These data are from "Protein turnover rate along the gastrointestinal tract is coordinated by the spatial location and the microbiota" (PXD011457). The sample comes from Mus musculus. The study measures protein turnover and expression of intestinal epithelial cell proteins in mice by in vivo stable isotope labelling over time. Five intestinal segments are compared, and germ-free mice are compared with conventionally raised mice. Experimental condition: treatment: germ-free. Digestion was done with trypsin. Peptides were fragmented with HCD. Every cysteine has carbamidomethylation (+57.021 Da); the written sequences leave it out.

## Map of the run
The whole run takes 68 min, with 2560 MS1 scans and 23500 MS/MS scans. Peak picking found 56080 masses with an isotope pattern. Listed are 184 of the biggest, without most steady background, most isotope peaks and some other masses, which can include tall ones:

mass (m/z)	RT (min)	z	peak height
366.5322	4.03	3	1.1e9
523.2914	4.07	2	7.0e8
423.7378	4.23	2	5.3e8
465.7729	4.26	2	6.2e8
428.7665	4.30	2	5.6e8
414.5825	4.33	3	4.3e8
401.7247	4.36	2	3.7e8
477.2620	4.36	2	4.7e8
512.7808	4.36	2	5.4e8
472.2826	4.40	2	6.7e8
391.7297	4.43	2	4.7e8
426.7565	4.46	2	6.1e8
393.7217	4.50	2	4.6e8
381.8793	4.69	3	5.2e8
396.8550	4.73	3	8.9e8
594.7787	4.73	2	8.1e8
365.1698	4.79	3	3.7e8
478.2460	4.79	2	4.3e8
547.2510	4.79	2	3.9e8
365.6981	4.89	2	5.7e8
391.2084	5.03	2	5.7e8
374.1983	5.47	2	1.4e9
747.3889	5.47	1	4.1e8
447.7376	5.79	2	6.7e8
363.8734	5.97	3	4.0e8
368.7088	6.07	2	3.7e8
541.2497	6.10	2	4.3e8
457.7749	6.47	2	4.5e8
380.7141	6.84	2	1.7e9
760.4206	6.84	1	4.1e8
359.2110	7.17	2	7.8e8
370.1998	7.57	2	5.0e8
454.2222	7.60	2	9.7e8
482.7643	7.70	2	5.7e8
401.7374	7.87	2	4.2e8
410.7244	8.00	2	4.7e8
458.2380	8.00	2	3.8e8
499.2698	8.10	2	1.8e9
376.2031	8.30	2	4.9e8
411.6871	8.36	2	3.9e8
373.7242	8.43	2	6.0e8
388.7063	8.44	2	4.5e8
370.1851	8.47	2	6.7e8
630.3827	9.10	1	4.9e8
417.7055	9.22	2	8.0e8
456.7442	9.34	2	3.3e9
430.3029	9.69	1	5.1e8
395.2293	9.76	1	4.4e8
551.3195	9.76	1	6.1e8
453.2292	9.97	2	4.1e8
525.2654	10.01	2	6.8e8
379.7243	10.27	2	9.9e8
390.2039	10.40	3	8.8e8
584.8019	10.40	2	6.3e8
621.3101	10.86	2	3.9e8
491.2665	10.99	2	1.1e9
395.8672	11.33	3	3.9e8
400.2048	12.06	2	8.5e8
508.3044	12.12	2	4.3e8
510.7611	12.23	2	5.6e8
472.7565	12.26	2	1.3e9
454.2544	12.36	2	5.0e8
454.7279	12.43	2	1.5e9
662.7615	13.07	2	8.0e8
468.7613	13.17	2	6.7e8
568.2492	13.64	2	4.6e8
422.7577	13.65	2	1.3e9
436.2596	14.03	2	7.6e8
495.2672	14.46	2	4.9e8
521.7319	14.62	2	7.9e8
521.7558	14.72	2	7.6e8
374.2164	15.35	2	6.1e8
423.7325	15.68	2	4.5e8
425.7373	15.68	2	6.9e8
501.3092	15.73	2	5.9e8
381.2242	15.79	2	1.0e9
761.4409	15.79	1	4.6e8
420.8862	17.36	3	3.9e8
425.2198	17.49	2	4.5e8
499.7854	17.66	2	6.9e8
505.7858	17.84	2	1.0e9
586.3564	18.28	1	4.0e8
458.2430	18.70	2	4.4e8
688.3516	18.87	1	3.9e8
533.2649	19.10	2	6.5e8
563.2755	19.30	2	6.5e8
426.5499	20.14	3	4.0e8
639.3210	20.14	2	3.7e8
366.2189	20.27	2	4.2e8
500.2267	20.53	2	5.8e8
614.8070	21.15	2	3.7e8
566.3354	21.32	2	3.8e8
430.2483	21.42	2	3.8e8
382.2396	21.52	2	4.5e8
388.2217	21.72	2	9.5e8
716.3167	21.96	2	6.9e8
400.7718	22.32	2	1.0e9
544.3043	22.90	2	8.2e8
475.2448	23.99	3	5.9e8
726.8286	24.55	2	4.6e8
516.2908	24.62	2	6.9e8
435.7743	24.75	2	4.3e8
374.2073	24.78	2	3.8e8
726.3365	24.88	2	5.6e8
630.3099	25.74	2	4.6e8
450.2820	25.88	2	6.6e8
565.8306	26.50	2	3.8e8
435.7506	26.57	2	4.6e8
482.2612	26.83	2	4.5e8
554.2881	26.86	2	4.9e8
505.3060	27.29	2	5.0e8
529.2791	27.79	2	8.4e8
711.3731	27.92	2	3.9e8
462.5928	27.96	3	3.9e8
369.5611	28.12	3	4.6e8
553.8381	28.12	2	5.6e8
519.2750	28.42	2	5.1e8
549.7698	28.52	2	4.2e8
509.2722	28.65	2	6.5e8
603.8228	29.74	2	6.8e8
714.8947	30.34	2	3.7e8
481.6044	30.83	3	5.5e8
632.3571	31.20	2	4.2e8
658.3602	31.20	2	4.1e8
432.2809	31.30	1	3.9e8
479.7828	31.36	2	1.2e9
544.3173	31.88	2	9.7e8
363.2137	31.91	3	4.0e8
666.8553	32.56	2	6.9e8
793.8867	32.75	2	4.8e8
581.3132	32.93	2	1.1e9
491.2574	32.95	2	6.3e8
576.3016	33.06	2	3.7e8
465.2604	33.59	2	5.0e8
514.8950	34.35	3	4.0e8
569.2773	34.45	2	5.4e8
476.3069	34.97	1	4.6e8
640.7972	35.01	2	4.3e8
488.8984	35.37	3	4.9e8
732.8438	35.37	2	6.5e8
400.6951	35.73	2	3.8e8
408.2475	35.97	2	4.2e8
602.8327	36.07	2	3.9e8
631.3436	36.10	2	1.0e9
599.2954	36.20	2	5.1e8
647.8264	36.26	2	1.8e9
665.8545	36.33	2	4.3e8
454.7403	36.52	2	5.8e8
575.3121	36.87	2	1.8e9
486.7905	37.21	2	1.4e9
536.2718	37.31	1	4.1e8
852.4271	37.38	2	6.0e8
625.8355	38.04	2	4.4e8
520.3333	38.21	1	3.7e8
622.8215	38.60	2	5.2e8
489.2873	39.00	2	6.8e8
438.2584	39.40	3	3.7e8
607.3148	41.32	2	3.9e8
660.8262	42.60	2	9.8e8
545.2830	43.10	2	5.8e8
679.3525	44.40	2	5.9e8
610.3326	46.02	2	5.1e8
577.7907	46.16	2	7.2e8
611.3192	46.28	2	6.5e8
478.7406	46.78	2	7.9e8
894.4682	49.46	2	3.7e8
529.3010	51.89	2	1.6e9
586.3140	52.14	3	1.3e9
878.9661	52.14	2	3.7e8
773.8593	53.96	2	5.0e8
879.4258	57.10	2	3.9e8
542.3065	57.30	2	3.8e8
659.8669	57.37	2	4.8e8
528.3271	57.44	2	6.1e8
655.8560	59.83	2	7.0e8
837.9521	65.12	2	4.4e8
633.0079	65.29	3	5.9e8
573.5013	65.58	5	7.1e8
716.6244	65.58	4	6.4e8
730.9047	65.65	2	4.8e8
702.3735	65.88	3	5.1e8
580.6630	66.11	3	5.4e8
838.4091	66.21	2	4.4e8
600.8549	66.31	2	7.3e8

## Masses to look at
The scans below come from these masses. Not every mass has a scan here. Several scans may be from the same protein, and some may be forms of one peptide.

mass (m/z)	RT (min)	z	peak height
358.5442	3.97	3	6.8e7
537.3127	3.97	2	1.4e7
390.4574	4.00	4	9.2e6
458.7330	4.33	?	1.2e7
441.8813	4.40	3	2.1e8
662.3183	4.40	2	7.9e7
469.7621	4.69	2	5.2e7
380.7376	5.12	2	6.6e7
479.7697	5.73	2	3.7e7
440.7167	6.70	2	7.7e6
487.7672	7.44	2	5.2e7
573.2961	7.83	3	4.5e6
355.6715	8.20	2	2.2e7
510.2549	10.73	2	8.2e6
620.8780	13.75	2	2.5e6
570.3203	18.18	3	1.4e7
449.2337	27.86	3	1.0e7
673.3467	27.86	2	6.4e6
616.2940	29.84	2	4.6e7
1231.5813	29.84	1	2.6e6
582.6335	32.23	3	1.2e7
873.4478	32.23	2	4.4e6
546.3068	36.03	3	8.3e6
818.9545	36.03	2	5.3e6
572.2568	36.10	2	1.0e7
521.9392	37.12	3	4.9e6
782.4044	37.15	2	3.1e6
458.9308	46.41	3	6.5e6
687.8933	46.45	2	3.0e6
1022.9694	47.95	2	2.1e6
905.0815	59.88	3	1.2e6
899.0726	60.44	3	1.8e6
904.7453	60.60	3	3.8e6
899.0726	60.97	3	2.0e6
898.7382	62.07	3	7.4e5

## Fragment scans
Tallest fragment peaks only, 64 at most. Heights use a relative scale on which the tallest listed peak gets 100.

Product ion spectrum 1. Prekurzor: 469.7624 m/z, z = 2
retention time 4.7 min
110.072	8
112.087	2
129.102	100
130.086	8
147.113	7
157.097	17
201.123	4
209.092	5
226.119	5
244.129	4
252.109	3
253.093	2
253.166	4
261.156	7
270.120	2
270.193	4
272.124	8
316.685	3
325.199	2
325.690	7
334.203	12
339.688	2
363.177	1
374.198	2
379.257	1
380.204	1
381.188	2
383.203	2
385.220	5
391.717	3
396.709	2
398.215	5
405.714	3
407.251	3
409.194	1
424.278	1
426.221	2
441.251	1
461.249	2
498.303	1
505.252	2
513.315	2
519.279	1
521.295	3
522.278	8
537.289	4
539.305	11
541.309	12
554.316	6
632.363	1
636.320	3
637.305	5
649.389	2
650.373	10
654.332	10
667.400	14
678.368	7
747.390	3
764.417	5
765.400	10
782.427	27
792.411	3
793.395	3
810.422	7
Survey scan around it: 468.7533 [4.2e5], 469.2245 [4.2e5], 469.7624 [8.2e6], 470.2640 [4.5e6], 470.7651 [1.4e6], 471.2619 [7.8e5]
Fragment matches:
129.102  a2
782.427  y6
157.097  b2
667.400  y5
334.203  y5^2
541.309  b5
765.400  y6-NH3
650.373  y5-NH3
522.278  int(DIRH)
130.086  y1-NH3
110.072  immonium H
272.124  b3
147.113  y1
261.156  y2
325.690  y5-NH3^2
678.368  b6
554.316  y4
385.220  int(DIR)
764.417  y6-H2O
398.215  y3
537.289  y4-NH3
270.193  int(IR)
244.129  a3
521.295  int(IRHN)
252.109  int(HN)
407.251  int(IRH)
792.411  b7
391.717  y6^2
461.249  precursor-NH3^2
381.188  y3-NH3
383.203  y6-NH3^2
396.709  b7^2
339.688  b6^2
112.087  immonium R-NH3
513.315  a5
380.204  y3-H2O
441.251  y7^2
First choice: GVDIRHNK
Conf.: firm

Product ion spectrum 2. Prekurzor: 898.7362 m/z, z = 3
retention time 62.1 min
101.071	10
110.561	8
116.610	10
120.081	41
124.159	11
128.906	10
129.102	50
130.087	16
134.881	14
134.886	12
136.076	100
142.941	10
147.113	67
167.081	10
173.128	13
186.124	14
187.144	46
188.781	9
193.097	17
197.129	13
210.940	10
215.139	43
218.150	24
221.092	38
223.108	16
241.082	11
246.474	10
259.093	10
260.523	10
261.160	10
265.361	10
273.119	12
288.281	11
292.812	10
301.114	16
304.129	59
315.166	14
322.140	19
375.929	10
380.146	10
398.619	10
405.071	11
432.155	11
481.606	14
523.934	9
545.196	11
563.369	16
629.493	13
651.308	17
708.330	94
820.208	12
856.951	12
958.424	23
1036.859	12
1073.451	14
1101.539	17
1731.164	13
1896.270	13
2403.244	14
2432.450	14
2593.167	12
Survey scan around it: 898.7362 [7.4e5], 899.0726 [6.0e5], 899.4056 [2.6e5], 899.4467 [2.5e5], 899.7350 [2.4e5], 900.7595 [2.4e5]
Fragment matches:
136.076  immonium Y
708.330  y7
147.113  y1
304.129  b3-H2O
129.102  y1-H2O
187.144  int(IT-CO)
215.139  int(IT)
120.081  immonium F
221.092  b2
218.150  y2
958.424  y9
322.140  b3
651.308  y6
193.097  a2
301.114  int(GGDA)
130.087  y1-NH3
315.166  y3-H2O
1073.451  y10
197.129  int(IT-H2O)
101.071  immonium Q
First choice: GYTVGGDAMITLGQEQDSYGGNFDAK
Conf.: good

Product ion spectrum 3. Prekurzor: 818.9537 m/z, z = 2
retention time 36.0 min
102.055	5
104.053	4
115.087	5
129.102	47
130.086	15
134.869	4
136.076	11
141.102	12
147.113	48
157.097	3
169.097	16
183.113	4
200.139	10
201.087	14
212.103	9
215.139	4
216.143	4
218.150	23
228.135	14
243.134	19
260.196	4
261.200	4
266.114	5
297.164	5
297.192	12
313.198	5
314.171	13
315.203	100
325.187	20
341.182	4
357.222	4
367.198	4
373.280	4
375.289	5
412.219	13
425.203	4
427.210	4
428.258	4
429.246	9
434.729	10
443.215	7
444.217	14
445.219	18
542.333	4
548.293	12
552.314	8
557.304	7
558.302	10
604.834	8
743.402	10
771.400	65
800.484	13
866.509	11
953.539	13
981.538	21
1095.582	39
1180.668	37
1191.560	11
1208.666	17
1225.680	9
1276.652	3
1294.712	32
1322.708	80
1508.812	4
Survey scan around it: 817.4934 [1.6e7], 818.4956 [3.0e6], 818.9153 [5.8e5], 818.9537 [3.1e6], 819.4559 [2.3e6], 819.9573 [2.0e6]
Fragment matches:
315.203  y3
1322.708  b12
771.400  b7
147.113  y1
129.102  a2
1095.582  b10
1180.668  a11
1294.712  a12
218.150  y2
981.538  b9
325.187  int(PLN)
1208.666  b11
169.097  int(PA)
130.086  y1-NH3
228.135  int(LN)
953.539  a9
412.219  y4-NH3
141.102  int(PA-CO)
297.192  y3-H2O
548.293  b10^2
866.509  y8
434.729  b8^2
743.402  a7
200.139  y2-H2O
212.103  int(NP)
429.246  y4
552.314  int(PLNLN)
604.834  b11^2
313.198  b3
102.055  immonium E
542.333  y5
157.097  b2
First choice: GVREVTEPLNLNPAK
Conf.: firm

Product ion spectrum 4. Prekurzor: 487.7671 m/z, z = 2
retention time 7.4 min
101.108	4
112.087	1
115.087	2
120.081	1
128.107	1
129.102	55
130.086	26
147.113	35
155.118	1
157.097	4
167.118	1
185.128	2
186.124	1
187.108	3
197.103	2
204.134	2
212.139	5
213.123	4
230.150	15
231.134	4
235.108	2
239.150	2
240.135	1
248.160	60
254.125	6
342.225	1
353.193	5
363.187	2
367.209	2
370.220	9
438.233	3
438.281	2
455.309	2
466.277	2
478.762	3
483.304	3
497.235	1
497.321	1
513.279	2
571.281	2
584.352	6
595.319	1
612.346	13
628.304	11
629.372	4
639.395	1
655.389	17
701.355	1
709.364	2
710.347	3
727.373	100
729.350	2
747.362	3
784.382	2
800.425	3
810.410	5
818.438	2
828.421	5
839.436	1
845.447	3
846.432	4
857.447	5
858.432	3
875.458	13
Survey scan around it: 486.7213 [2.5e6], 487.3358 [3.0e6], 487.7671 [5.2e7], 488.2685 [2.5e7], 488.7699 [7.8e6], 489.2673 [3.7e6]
Fragment matches:
727.373  b7
248.160  y2
129.102  a2
147.113  y1
130.086  y1-NH3
230.150  y2-H2O
875.458  y8
612.346  b6
370.220  b4
584.352  a6
828.421  b8
857.447  y8-H2O
353.193  b4-NH3
810.410  b8-H2O
101.108  immonium K
231.134  y2-NH3
157.097  b2
800.425  y7-H2O
858.432  y8-NH3
710.347  b7-NH3
483.304  b5
438.233  y8^2
478.762  precursor-H2O^2
363.187  y3
455.309  a5
709.364  b7-H2O
466.277  b5-NH3
818.438  y7
186.124  a3
595.319  b6-NH3
112.087  immonium R-NH3
342.225  a4
First choice: VGGRLEDTK
Conf.: firm

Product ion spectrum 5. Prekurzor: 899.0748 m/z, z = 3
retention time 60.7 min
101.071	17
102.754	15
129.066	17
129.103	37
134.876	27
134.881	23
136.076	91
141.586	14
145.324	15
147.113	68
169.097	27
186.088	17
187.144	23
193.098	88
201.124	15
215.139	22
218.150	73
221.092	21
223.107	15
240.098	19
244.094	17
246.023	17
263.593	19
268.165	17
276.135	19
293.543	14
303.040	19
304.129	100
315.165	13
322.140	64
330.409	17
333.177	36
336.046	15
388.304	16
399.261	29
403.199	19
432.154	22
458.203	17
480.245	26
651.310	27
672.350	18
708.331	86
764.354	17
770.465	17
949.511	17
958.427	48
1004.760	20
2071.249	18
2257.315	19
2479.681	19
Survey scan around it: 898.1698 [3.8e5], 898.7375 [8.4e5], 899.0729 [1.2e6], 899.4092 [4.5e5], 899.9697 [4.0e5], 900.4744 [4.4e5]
Fragment matches:
304.129  b3-H2O
136.076  immonium Y
193.098  a2
708.331  y7
218.150  y2
147.113  y1
322.140  b3
958.427  y9
129.103  y1-H2O
333.177  y3
651.310  y6
480.245  y4
187.144  int(IT-CO)
215.139  int(IT)
221.092  b2
403.199  b4-H2O
101.071  immonium Q
244.094  int(QD)
186.088  int(GQ)
201.124  y2-NH3
315.165  y3-H2O
First choice: GYTVGGDAMITLGQEQDSYGGNFDAK at M+1
Conf.: good

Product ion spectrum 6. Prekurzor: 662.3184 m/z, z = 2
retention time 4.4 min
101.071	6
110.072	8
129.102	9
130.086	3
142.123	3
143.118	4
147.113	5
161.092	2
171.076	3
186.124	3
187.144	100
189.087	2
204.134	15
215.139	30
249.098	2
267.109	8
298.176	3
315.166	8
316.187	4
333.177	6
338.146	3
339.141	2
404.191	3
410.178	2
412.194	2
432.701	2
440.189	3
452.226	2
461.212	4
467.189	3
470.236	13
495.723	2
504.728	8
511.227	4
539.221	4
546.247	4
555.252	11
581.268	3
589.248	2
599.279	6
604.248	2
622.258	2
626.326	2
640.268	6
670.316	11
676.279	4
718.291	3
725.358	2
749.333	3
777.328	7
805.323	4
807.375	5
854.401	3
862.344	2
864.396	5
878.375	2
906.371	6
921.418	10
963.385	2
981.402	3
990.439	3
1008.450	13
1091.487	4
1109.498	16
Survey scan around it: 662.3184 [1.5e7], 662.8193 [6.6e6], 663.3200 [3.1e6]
Fragment matches:
187.144  a2
215.139  b2
1109.498  y11
204.134  y2
1008.450  y10
470.236  y4
555.252  y11^2
670.316  y6
921.418  y9
129.102  y1-H2O
315.166  y3-H2O
504.728  y10^2
110.072  immonium H
267.109  int(EH)
599.279  y5
333.177  y3
807.375  y7
864.396  y8
147.113  y1
461.212  y9^2
546.247  y11-H2O^2
1091.487  y11-H2O
316.187  b3
171.076  int(TS-H2O)
130.086  y1-NH3
338.146  int(HAE)
404.191  y7^2
186.124  y2-H2O
298.176  b3-H2O
990.439  y10-H2O
467.189  int(AEHE)
581.268  y5-H2O
854.401  b9
495.723  y10-H2O^2
249.098  int(EH-H2O)
161.092  int(TS-CO)
452.226  y4-H2O
725.358  b8
432.701  y8^2
189.087  int(TS)
339.141  int(SGGH)
First choice: TLTSGGHAEHEGK
Conf.: firm

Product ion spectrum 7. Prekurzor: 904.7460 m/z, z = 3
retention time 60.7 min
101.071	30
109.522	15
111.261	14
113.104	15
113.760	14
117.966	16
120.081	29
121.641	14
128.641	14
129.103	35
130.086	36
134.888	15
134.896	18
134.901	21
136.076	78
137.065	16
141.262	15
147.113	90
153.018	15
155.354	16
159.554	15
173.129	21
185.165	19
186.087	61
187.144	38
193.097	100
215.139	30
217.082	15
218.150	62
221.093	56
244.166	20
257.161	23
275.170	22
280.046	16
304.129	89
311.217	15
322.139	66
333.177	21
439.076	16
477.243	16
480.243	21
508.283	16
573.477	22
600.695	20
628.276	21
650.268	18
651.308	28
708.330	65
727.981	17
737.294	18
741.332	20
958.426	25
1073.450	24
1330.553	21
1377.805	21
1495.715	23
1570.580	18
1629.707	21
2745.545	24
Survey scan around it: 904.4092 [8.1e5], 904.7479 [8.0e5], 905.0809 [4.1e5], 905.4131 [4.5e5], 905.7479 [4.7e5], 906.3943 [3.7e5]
Fragment matches:
193.097  a2
147.113  y1
304.129  b3-H2O
136.076  immonium Y
322.139  b3
708.330  y7
218.150  y2
186.087  int(GQ)
221.093  b2
187.144  int(IT-CO)
130.086  y1-NH3
129.103  y1-H2O
215.139  int(IT)
101.071  immonium Q
120.081  immonium F
651.308  y6
958.426  y9
1073.450  y10
480.243  y4
333.177  y3
1330.553  y12
First choice: GYTVGGDAM[Oxidation]ITLGQEQDSYGGNFDAK at M+2
Conf.: good

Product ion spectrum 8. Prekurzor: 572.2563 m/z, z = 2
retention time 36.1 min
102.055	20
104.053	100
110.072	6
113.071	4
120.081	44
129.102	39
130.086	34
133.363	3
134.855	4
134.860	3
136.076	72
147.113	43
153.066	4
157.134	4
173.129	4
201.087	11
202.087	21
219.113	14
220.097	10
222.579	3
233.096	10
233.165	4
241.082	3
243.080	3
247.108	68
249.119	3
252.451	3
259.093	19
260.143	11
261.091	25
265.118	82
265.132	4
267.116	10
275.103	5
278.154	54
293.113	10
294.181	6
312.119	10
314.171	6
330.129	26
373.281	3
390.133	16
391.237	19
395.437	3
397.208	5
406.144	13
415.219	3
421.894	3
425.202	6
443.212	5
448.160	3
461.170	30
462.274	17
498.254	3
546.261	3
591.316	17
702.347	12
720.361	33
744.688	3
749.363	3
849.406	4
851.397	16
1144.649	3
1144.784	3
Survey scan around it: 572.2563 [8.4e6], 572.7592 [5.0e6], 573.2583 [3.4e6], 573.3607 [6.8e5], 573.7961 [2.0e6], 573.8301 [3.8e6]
Fragment matches:
104.053  immonium M
265.118  a2
136.076  immonium Y
278.154  y2
147.113  y1
129.102  y1-H2O
130.086  y1-NH3
720.361  y6
461.170  int(MEEA)
330.129  int(EEA)
261.091  int(ME)
102.055  a1
391.237  y3
259.093  int(EE)
591.316  y5
462.274  y4
851.397  y7
390.133  int(MEE)
406.144  b3-H2O
702.347  y6-H2O
260.143  y2-H2O
201.087  int(EA)
312.119  int(EEA-H2O)
233.096  int(ME-CO)
293.113  b2
314.171  int(EAI)
443.212  int(EEAI)
275.103  b2-H2O
241.082  int(EE-H2O)
243.080  int(ME-H2O)
First choice: EYMEEAIMK
Conf.: firm

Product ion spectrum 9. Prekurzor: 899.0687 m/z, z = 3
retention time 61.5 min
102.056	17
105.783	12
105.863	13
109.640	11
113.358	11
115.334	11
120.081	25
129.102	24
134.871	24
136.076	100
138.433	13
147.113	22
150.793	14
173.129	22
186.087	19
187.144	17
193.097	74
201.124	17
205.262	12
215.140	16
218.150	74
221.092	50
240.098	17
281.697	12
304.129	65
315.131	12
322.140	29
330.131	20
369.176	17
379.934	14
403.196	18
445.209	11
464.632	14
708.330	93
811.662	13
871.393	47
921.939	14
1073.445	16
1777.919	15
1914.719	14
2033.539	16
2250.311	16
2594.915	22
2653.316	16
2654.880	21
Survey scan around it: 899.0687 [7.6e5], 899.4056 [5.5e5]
Fragment matches:
136.076  immonium Y
708.330  y7
193.097  a2
218.150  y2
304.129  b3-H2O
221.092  b2
871.393  y8
322.140  b3
120.081  immonium F
129.102  y1-H2O
147.113  y1
186.087  int(GQ)
403.196  b4-H2O
102.056  immonium E
201.124  y2-NH3
187.144  int(IT-CO)
1073.445  y10
215.140  int(IT)
315.131  int(GQE)
First choice: GYTVGGDAMITLGQEQDSYGGNFDAK at M+1
Conf.: tentative
Other possibilities: GYTVGGDAMITLGQ[Deamidated]EQDSYGGNFDAK (speculative); GYTVGGDAMITLGQEQ[Deamidated]DSYGGNFDAK (speculative)

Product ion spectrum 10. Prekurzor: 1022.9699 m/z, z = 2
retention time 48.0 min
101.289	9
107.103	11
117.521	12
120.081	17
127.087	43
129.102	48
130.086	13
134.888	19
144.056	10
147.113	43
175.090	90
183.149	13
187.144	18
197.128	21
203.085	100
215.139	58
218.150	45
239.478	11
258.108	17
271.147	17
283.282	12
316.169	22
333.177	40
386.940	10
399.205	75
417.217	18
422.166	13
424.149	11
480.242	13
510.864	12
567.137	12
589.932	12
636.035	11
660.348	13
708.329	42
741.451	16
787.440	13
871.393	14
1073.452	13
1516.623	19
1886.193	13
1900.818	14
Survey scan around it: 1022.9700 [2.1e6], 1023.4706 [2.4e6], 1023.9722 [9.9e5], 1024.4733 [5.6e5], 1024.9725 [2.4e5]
Relative to scan 2, this peptide measures about 649.26 Da lighter. Shared peaks include scan 2's y1, y2, y7 and y10.
Fragment matches:
203.085  b2
175.090  a2
399.205  b4-H2O
215.139  int(IT)
129.102  y1-H2O
218.150  y2
147.113  y1
708.329  y7
333.177  y3
316.169  b3
197.128  int(IT-H2O)
187.144  int(IT-CO)
417.217  b4
258.108  int(QE)
120.081  immonium F
871.393  y8
1073.452  y10
130.086  y1-NH3
480.242  y4
First choice: AMITLGQEQDSYGGNFDAK
Conf.: firm

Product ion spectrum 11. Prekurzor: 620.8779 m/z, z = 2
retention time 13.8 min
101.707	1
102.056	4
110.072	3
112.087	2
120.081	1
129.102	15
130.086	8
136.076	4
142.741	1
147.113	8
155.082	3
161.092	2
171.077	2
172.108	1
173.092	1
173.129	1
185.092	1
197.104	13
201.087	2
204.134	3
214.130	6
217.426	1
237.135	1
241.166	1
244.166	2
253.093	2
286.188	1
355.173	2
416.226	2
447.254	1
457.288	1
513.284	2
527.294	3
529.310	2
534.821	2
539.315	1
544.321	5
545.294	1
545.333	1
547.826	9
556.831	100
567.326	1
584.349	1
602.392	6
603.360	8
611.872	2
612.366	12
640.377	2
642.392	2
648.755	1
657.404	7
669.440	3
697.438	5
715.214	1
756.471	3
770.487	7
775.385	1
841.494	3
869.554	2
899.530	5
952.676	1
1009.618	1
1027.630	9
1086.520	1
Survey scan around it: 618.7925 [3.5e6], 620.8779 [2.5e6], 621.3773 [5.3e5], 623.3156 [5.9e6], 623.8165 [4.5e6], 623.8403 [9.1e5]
Fragment matches:
129.102  y1-H2O
197.104  b2-NH3
612.366  precursor-NH3^2
547.826  b11^2
1027.630  y10
147.113  y1
130.086  y1-NH3
770.487  y7
657.404  y6
214.130  b2
544.321  y5
697.438  b7
669.440  a7
841.494  b9
527.294  y5-NH3
355.173  b4-NH3
611.872  precursor-H2O^2
112.087  immonium R-NH3
869.554  y8
640.377  y6-NH3
567.326  b6-NH3
539.315  b11-NH3^2
457.288  y4
584.349  b6
1009.618  y10-H2O
286.188  y2-NH3
First choice: GRGTVLLSGPRK
Conf.: firm

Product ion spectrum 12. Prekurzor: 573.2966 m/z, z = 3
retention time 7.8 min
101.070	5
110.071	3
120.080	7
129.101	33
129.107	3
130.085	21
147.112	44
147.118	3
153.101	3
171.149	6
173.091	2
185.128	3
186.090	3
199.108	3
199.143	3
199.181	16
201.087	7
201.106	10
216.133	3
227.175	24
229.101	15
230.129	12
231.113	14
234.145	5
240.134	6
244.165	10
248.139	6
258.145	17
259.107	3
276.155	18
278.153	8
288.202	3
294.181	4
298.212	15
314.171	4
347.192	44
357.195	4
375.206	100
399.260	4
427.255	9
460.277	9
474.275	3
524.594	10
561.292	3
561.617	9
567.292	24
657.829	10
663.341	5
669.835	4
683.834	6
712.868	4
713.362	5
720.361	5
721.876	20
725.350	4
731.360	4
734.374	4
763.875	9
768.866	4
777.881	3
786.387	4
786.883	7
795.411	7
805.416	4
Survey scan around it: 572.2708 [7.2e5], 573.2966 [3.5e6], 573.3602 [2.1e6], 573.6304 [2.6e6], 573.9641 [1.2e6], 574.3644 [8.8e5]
Fragment matches:
147.112  y1
129.101  y1-H2O
567.292  precursor-H2O^3
130.085  y1-NH3
721.876  y13^2
120.080  immonium F
795.411  y14^2
786.883  b14^2+i
248.139  a2
683.834  b12-NH3^2
101.070  a1
234.145  y2
713.362  y13-NH3^2
786.387  b14^2
712.868  y13-H2O^2
110.071  immonium H
777.881  b14-NH3^2
259.107  b2-NH3
216.133  y2-H2O
First choice: QFGAQVHRRSSETSK
Conf.: good

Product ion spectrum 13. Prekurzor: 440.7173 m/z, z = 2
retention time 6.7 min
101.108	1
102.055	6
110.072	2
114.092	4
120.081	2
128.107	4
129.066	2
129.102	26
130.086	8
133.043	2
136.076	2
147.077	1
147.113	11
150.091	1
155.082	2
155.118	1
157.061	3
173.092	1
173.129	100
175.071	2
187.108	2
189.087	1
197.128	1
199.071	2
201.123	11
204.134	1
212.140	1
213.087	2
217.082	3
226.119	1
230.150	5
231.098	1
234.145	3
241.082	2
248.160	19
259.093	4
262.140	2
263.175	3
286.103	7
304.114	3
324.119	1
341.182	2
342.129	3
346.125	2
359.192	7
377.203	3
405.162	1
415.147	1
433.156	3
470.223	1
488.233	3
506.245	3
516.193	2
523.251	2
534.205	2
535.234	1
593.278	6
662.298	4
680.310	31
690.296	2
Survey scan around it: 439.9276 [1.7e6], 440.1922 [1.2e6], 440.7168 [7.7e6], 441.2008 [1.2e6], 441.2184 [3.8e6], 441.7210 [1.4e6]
Fragment matches:
173.129  a2
680.310  y6
129.102  y1-H2O
248.160  y2
201.123  b2
147.113  y1
130.086  y1-NH3
359.192  y3-H2O
286.103  int(SSE-H2O)
102.055  immonium E
593.278  y5
230.150  y2-H2O
662.298  y6-H2O
259.093  int(EE)
377.203  y3
433.156  int(SSEE)
157.061  int(SS-H2O)
506.245  y4
304.114  int(SSE)
488.233  y4-H2O
217.082  int(SE)
213.087  int(ET-H2O)
175.071  int(SS)
241.082  int(EE-H2O)
346.125  int(SEE)
199.071  int(SE-H2O)
231.098  int(ET)
147.077  int(SS-CO)
189.087  int(SE-CO)
101.108  immonium K
First choice: SLSSEETK
Conf.: firm

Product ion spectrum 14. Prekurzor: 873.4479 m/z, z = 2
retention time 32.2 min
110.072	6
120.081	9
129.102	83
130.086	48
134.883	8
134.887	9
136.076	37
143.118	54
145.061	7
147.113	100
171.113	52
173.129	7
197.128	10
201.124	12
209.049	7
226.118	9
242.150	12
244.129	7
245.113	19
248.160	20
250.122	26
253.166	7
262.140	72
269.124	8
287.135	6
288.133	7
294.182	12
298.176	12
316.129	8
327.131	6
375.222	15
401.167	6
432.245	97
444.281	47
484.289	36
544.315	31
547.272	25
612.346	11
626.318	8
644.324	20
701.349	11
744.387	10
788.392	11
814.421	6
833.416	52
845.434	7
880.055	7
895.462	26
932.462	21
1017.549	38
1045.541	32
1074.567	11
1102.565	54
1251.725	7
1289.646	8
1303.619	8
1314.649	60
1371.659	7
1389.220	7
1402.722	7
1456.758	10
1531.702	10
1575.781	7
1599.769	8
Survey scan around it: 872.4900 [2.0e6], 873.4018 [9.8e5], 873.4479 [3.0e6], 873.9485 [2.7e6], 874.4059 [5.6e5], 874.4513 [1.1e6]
Fragment matches:
147.113  y1
432.245  y4
129.102  y1-H2O
262.140  y2
1314.649  b13
1102.565  b11
143.118  a2
171.113  b2
130.086  y1-NH3
1017.549  a10
1045.541  b10
547.272  y5
932.462  b9
644.324  y6
245.113  y2-NH3
375.222  y3
242.150  b3
201.124  int(SL)
788.392  y15^2
701.349  y7
1074.567  a11
744.387  b7
1599.769  b16
626.318  y6-H2O
1289.646  y12
269.124  int(ANT-H2O)
1371.659  b14
845.434  b8
1575.781  y15
173.129  int(SL-CO)
244.129  y2-H2O
401.167  int(N[Deamidated]GLD)
287.135  int(ANT)
327.131  int(GPN[Deamidated]G)
First choice: AVANTMRTSLGPN[Deamidated]GLDK
Conf.: firm

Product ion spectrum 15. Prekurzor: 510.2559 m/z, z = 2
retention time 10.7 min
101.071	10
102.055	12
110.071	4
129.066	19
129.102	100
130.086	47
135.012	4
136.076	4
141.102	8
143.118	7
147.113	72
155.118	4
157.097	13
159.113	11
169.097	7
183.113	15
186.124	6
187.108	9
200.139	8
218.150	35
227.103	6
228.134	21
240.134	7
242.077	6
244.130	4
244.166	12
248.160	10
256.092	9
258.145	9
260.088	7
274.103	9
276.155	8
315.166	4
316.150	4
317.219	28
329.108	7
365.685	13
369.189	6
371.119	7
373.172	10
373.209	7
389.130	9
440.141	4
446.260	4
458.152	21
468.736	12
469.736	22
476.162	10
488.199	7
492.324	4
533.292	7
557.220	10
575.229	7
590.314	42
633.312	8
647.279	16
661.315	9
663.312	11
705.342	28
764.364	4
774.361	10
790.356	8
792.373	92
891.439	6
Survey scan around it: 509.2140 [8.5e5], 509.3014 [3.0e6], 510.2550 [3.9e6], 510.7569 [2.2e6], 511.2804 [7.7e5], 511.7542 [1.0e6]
Fragment matches:
129.102  y1-H2O
792.373  y8
147.113  y1
130.086  y1-NH3
590.314  y6
218.150  y2
705.342  y7
317.219  y3
228.134  b3
129.066  b2
157.097  int(GV)
102.055  immonium E
159.113  int(VS-CO)
101.071  a2
373.172  int(GSEV)
774.361  y8-H2O
187.108  int(VS)
389.130  int(DGSE)
274.103  int(GSE)
258.145  y5-H2O^2
256.092  int(GSE-H2O)
200.139  a3
260.088  int(SDG)
169.097  int(VS-H2O)
533.292  y5
891.439  y9
242.077  int(SDG-H2O)
316.150  int(SEV)
244.130  int(GVS)
446.260  y4
315.166  b4
First choice: AGVSDGSEVAK
Conf.: firm

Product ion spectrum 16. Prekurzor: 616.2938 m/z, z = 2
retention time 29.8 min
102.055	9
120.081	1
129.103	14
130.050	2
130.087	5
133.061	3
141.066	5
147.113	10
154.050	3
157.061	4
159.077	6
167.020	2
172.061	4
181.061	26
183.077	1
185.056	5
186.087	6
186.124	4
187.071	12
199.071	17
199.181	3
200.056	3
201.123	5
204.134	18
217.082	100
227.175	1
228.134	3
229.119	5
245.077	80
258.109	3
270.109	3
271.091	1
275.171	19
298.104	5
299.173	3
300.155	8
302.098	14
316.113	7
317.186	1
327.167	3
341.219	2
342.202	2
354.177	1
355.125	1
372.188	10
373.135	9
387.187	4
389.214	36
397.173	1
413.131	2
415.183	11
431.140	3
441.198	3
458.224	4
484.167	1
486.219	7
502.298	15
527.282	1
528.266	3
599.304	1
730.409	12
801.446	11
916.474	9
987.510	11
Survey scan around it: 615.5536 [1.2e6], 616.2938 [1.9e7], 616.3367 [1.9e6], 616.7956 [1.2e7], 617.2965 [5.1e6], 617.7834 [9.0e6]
Fragment matches:
217.082  a2
245.077  b2
389.214  y4
275.171  y3
204.134  y2
502.298  y5
129.103  y1-H2O
302.098  int(DAD)
730.409  y7
187.071  int(AD)
801.446  y8
415.183  int(DADL)
987.510  y10
147.113  y1
372.188  y4-NH3
102.055  immonium E
916.474  y9
373.135  int(ADAD)
300.155  int(ADL)
316.113  b3
186.087  int(NA)
159.077  int(AD-CO)
229.119  int(DL)
130.087  y1-NH3
298.104  b3-H2O
201.123  int(DL-CO)
186.124  y2-H2O
431.140  b4
299.173  int(INA)
228.134  int(IN)
258.109  int(ADA)
199.181  int(LI-CO)
413.131  b4-H2O
341.219  int(LIN)
342.202  int(DLI)
227.175  int(LI)
484.167  b5-H2O
First choice: DEADADLINAGK
Conf.: firm

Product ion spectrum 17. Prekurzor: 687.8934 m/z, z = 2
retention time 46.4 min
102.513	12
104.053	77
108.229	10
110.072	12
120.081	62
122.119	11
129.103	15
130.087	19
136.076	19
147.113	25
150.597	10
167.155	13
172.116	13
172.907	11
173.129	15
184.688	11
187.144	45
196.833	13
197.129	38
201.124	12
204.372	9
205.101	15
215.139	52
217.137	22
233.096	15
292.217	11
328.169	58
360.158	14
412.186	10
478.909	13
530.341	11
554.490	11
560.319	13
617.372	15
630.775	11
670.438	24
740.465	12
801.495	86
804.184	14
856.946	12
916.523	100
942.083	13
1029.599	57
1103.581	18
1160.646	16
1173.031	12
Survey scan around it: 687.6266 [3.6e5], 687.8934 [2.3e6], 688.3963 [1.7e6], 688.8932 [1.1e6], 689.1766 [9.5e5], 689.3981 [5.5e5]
Fragment matches:
916.523  y8
801.495  y7
104.053  immonium M
328.169  b3-H2O
1029.599  y9
215.139  b2
187.144  a2
197.129  b2-H2O
147.113  y1
130.087  y1-NH3
1160.646  y10
233.096  int(TM)
129.103  y1-H2O
205.101  int(TM-CO)
617.372  y5
360.158  int(MLD)
530.341  y4
First choice: LTMLDIASNRIK
Conf.: firm

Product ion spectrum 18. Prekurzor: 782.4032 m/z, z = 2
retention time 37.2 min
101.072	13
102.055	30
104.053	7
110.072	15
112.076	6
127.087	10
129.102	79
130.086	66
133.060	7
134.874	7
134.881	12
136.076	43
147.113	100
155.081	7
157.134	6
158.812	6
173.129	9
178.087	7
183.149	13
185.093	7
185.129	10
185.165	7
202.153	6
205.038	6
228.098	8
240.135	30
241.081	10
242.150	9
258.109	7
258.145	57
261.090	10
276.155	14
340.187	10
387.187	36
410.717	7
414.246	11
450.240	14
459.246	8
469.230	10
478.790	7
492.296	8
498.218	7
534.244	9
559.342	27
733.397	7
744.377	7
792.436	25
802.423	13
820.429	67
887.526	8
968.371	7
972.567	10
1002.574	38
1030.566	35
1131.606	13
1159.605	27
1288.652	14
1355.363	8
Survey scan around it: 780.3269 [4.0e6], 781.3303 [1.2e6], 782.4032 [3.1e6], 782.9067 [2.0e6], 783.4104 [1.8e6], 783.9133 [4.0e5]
Fragment matches:
147.113  y1
129.102  y1-H2O
820.429  b8
130.086  y1-NH3
258.145  b3
1002.574  a10
387.187  y3-H2O
1030.566  b10
240.135  b3-H2O
102.055  immonium E
1159.605  b11
792.436  a8
276.155  y2
450.240  b9-H2O^2
1288.652  b12
802.423  b8-H2O
414.246  b4
469.230  int(PLEE)
340.187  int(PLE)
534.244  y4
459.246  b9^2
185.093  int(SP)
744.377  y6
733.397  b7
410.717  b8^2
First choice: GSLRFTASPLEEEK
Conf.: firm

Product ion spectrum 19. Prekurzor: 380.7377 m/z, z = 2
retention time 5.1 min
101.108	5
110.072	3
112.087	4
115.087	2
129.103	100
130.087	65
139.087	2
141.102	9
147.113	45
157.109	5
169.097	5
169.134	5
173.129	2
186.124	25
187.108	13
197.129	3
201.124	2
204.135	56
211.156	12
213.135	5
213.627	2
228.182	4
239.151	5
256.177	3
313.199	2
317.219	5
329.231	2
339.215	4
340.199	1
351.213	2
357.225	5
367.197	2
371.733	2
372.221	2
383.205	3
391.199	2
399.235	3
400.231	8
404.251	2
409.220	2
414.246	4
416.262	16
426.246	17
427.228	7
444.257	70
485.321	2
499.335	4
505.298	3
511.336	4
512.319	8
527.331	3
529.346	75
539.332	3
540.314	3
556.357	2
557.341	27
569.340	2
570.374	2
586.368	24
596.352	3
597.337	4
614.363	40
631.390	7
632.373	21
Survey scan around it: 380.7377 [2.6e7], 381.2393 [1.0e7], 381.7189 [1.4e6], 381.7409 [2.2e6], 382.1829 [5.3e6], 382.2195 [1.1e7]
Fragment matches:
129.103  y1-H2O
529.346  a5
444.257  b4
130.087  y1-NH3
204.135  y2
147.113  y1
614.363  b6
557.341  b5
186.124  y2-H2O
586.368  a6
426.246  b4-H2O
416.262  a4
187.108  y2-NH3
427.228  b4-NH3
357.225  b3
239.151  b2-NH3
101.108  immonium K
317.219  y3
339.215  b3-H2O
597.337  b6-NH3
228.182  a2
112.087  immonium R-NH3
256.177  b2
540.314  b5-NH3
596.352  b6-H2O
505.298  y5
539.332  b5-H2O
404.251  y4
213.627  b4-H2O^2
372.221  precursor-NH3^2
371.733  precursor-H2O^2
329.231  a3
173.129  int(VT-CO)
201.124  int(VT)
340.199  b3-NH3
First choice: RVTSLGK
Conf.: firm

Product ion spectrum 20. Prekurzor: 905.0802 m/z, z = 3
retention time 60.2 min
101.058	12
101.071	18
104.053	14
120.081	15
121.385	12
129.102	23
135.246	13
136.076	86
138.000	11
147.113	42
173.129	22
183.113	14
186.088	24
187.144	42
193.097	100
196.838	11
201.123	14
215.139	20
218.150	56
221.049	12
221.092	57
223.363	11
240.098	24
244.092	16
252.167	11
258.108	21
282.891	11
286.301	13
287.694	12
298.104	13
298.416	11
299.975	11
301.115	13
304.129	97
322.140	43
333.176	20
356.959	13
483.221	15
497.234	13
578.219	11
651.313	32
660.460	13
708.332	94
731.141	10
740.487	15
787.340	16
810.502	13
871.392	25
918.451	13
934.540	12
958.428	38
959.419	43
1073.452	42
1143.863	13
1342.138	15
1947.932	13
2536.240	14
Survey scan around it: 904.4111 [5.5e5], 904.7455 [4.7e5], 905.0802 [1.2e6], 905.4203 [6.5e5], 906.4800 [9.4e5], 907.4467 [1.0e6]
Fragment matches:
193.097  a2
304.129  b3-H2O
708.332  y7
136.076  immonium Y
221.092  b2
218.150  y2
322.140  b3
187.144  int(IT-CO)
1073.452  y10
147.113  y1
958.428  y9
651.313  y6
871.392  y8
186.088  int(GQ)
240.098  int(QE-H2O)
129.102  y1-H2O
258.108  int(QE)
333.176  y3
215.139  int(IT)
101.071  immonium Q
244.092  int(QD)
120.081  immonium F
104.053  immonium M
201.123  y2-NH3
301.115  int(GGDA)
First choice: GYTVGGDAM[Oxidation]ITLGQEQDSYGGNFDAK at M+3
Conf.: good

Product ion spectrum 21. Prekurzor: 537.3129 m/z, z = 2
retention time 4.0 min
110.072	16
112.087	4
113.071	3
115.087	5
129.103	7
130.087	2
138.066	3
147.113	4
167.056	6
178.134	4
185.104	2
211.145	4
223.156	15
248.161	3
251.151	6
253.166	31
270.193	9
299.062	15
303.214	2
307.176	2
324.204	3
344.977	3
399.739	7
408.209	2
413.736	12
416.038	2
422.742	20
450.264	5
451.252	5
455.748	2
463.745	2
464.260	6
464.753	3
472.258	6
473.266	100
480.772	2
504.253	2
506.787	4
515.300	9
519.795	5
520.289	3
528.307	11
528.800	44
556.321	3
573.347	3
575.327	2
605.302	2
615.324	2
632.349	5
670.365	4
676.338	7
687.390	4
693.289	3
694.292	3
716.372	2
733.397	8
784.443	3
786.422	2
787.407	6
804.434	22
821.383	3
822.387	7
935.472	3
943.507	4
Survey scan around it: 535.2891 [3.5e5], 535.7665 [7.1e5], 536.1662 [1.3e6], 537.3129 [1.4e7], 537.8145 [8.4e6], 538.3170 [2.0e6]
Fragment matches:
528.800  precursor-NH3^2
253.166  b2-NH3
804.434  y8
413.736  b8^2
528.307  precursor-H2O^2
270.193  b2
733.397  y7
129.103  y1-H2O
787.407  y8-NH3
464.260  b9^2
472.258  y9-NH3^2
632.349  y6
670.365  b7
943.507  y9-NH3
147.113  y1
112.087  immonium R-NH3
248.161  y2
324.204  b3-NH3
556.321  b6
130.087  y1-NH3
716.372  y7-NH3
615.324  y6-NH3
786.422  y8-H2O
455.748  b9-NH3^2
480.772  y9^2
575.327  y5
First choice: LRATGGNRTK
Conf.: firm

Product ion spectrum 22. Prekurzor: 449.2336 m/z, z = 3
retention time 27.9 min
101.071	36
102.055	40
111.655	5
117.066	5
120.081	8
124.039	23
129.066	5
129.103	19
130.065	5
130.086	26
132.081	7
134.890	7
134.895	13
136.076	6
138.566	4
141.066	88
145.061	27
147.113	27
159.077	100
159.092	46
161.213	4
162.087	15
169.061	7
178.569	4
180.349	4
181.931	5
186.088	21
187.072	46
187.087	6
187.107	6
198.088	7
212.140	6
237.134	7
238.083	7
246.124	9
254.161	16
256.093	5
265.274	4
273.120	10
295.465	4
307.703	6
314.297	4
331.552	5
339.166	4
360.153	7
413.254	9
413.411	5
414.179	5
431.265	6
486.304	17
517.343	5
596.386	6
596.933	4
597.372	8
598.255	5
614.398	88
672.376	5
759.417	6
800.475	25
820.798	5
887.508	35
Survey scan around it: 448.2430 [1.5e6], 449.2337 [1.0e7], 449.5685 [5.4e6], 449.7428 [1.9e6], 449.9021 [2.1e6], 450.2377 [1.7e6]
Fragment matches:
159.077  a2
614.398  y5
187.072  b2
159.092  immonium W
102.055  immonium E
101.071  immonium Q
887.508  y7
145.061  int(SG)
147.113  y1
130.086  y1-NH3
800.475  y6
186.088  int(GQ)
129.103  y1-H2O
254.161  int(PR)
273.120  int(SGQ)
597.372  y5-NH3
169.061  b2-H2O
360.153  int(SGQS)
307.703  y5^2
596.386  y5-H2O
117.066  int(SG-CO)
517.343  y4
256.093  b3-H2O
First choice: GESGQSWPRLTK
Conf.: firm

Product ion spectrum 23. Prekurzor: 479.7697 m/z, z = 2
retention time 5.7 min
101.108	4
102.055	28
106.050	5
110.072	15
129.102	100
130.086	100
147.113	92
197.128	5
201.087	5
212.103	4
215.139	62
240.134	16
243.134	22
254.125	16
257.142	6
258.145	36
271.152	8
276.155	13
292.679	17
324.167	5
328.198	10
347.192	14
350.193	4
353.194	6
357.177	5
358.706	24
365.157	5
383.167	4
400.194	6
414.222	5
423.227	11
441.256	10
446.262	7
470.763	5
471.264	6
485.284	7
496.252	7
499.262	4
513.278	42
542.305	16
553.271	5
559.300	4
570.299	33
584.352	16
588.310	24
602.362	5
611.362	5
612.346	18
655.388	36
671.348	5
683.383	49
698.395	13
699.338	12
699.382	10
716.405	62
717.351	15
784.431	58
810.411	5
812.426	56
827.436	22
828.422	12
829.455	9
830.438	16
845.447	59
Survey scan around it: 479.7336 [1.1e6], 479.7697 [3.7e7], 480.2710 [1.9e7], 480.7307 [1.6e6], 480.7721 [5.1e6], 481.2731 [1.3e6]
Fragment matches:
130.086  y1-NH3
129.102  y1-H2O
147.113  y1
215.139  a2
716.405  y6
845.447  y7
784.431  a7
812.426  b7
683.383  b6
513.278  b4
655.388  a6
258.145  y2-H2O
102.055  immonium E
358.706  y6^2
827.436  y7-H2O
243.134  b2
612.346  b5
292.679  y5-H2O^2
584.352  y5-H2O
347.192  y3
276.155  y2
698.395  y6-H2O
828.422  y7-NH3
423.227  y7^2
699.382  y6-NH3
441.256  int(NRVA)
271.152  int(NR)
446.262  y4
485.284  a4
496.252  b4-NH3
257.142  b4^2
400.194  int(ENR)
201.087  int(AE)
602.362  y5
357.177  b3
470.763  precursor-H2O^2
414.222  y7-H2O^2
101.108  immonium K
350.193  y6-NH3^2
499.262  int(ENRV)
First choice: LENRVAEK
Conf.: firm

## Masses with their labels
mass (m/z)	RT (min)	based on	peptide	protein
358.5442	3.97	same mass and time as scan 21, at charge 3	LRATGGNRTK	Rps14
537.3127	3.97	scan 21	LRATGGNRTK	Rps14
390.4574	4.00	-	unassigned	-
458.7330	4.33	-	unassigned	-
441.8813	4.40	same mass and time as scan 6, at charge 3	TLTSGGHAEHEGK	Crip1
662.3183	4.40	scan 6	TLTSGGHAEHEGK	Crip1
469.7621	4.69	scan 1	GVDIRHNK	Rpl18
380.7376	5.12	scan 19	RVTSLGK	Crip1
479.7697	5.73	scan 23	LENRVAEK	Cox7a1
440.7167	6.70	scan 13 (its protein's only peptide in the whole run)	SLSSEETK	Sra1 (rests on one peptide)
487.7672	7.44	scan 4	VGGRLEDTK	Cct5
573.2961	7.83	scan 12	QFGAQVHRRSSETSK	Cmas
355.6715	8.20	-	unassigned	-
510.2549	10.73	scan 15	AGVSDGSEVAK	Hint2
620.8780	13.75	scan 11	GRGTVLLSGPRK	Rpl18
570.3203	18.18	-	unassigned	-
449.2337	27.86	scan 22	GESGQSWPRLTK	Ptges3
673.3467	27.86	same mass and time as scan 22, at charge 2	GESGQSWPRLTK	Ptges3
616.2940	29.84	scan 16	DEADADLINAGK	Oxct1
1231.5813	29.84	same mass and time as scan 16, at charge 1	DEADADLINAGK	Oxct1
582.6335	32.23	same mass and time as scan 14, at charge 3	AVANTMRTSLGPN[Deamidated]GLDK	Cct5
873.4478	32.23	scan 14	AVANTMRTSLGPN[Deamidated]GLDK	Cct5
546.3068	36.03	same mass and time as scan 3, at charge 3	GVREVTEPLNLNPAK	Cmas
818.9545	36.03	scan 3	GVREVTEPLNLNPAK	Cmas
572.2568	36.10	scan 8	EYMEEAIMK	Pts
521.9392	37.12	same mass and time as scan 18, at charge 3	GSLRFTASPLEEEK	Blvra
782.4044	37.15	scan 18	GSLRFTASPLEEEK	Blvra
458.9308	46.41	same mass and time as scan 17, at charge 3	LTMLDIASNRIK	Ppp1r7
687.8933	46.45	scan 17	LTMLDIASNRIK	Ppp1r7
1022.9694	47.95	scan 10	AMITLGQEQDSYGGNFDAK	Mptx1
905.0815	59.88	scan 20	GYTVGGDAM[Oxidation]ITLGQEQDSYGGNFDAK at M+3	Mptx1
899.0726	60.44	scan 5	GYTVGGDAMITLGQEQDSYGGNFDAK at M+1	Mptx1
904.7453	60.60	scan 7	GYTVGGDAM[Oxidation]ITLGQEQDSYGGNFDAK at M+2	Mptx1
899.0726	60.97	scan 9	GYTVGGDAMITLGQEQDSYGGNFDAK at M+1 (uncertain)	Mptx1
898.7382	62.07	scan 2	GYTVGGDAMITLGQEQDSYGGNFDAK	Mptx1

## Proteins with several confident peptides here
- Scans 1 and 11: 2 peptides of Large ribosomal subunit protein eL18 (Rpl18, P35980). These scans cover residues 2-9 and 133-144 of its 188 residues.
- Scans 2, 5, 7, 9, 10 and 20: 2 peptides of Pentraxin family member (Mptx1, A0A0R4J077). These scans cover residues 141-166 of its 219 residues.
- Scans 3 and 12: 2 peptides of N-acylneuraminate cytidylyltransferase (Cmas, Q99KK2). These scans cover residues 101-115 and 184-198 of its 432 residues.
- Scans 4 and 14: 2 peptides of T-complex protein 1 subunit epsilon (Cct5, P80316). These scans cover residues 43-59 and 215-223 of its 541 residues.
- Scans 6 and 19: 2 peptides of Cysteine-rich protein 1 (Crip1, P63254). These scans cover residues 16-22 and 37-49 of its 77 residues.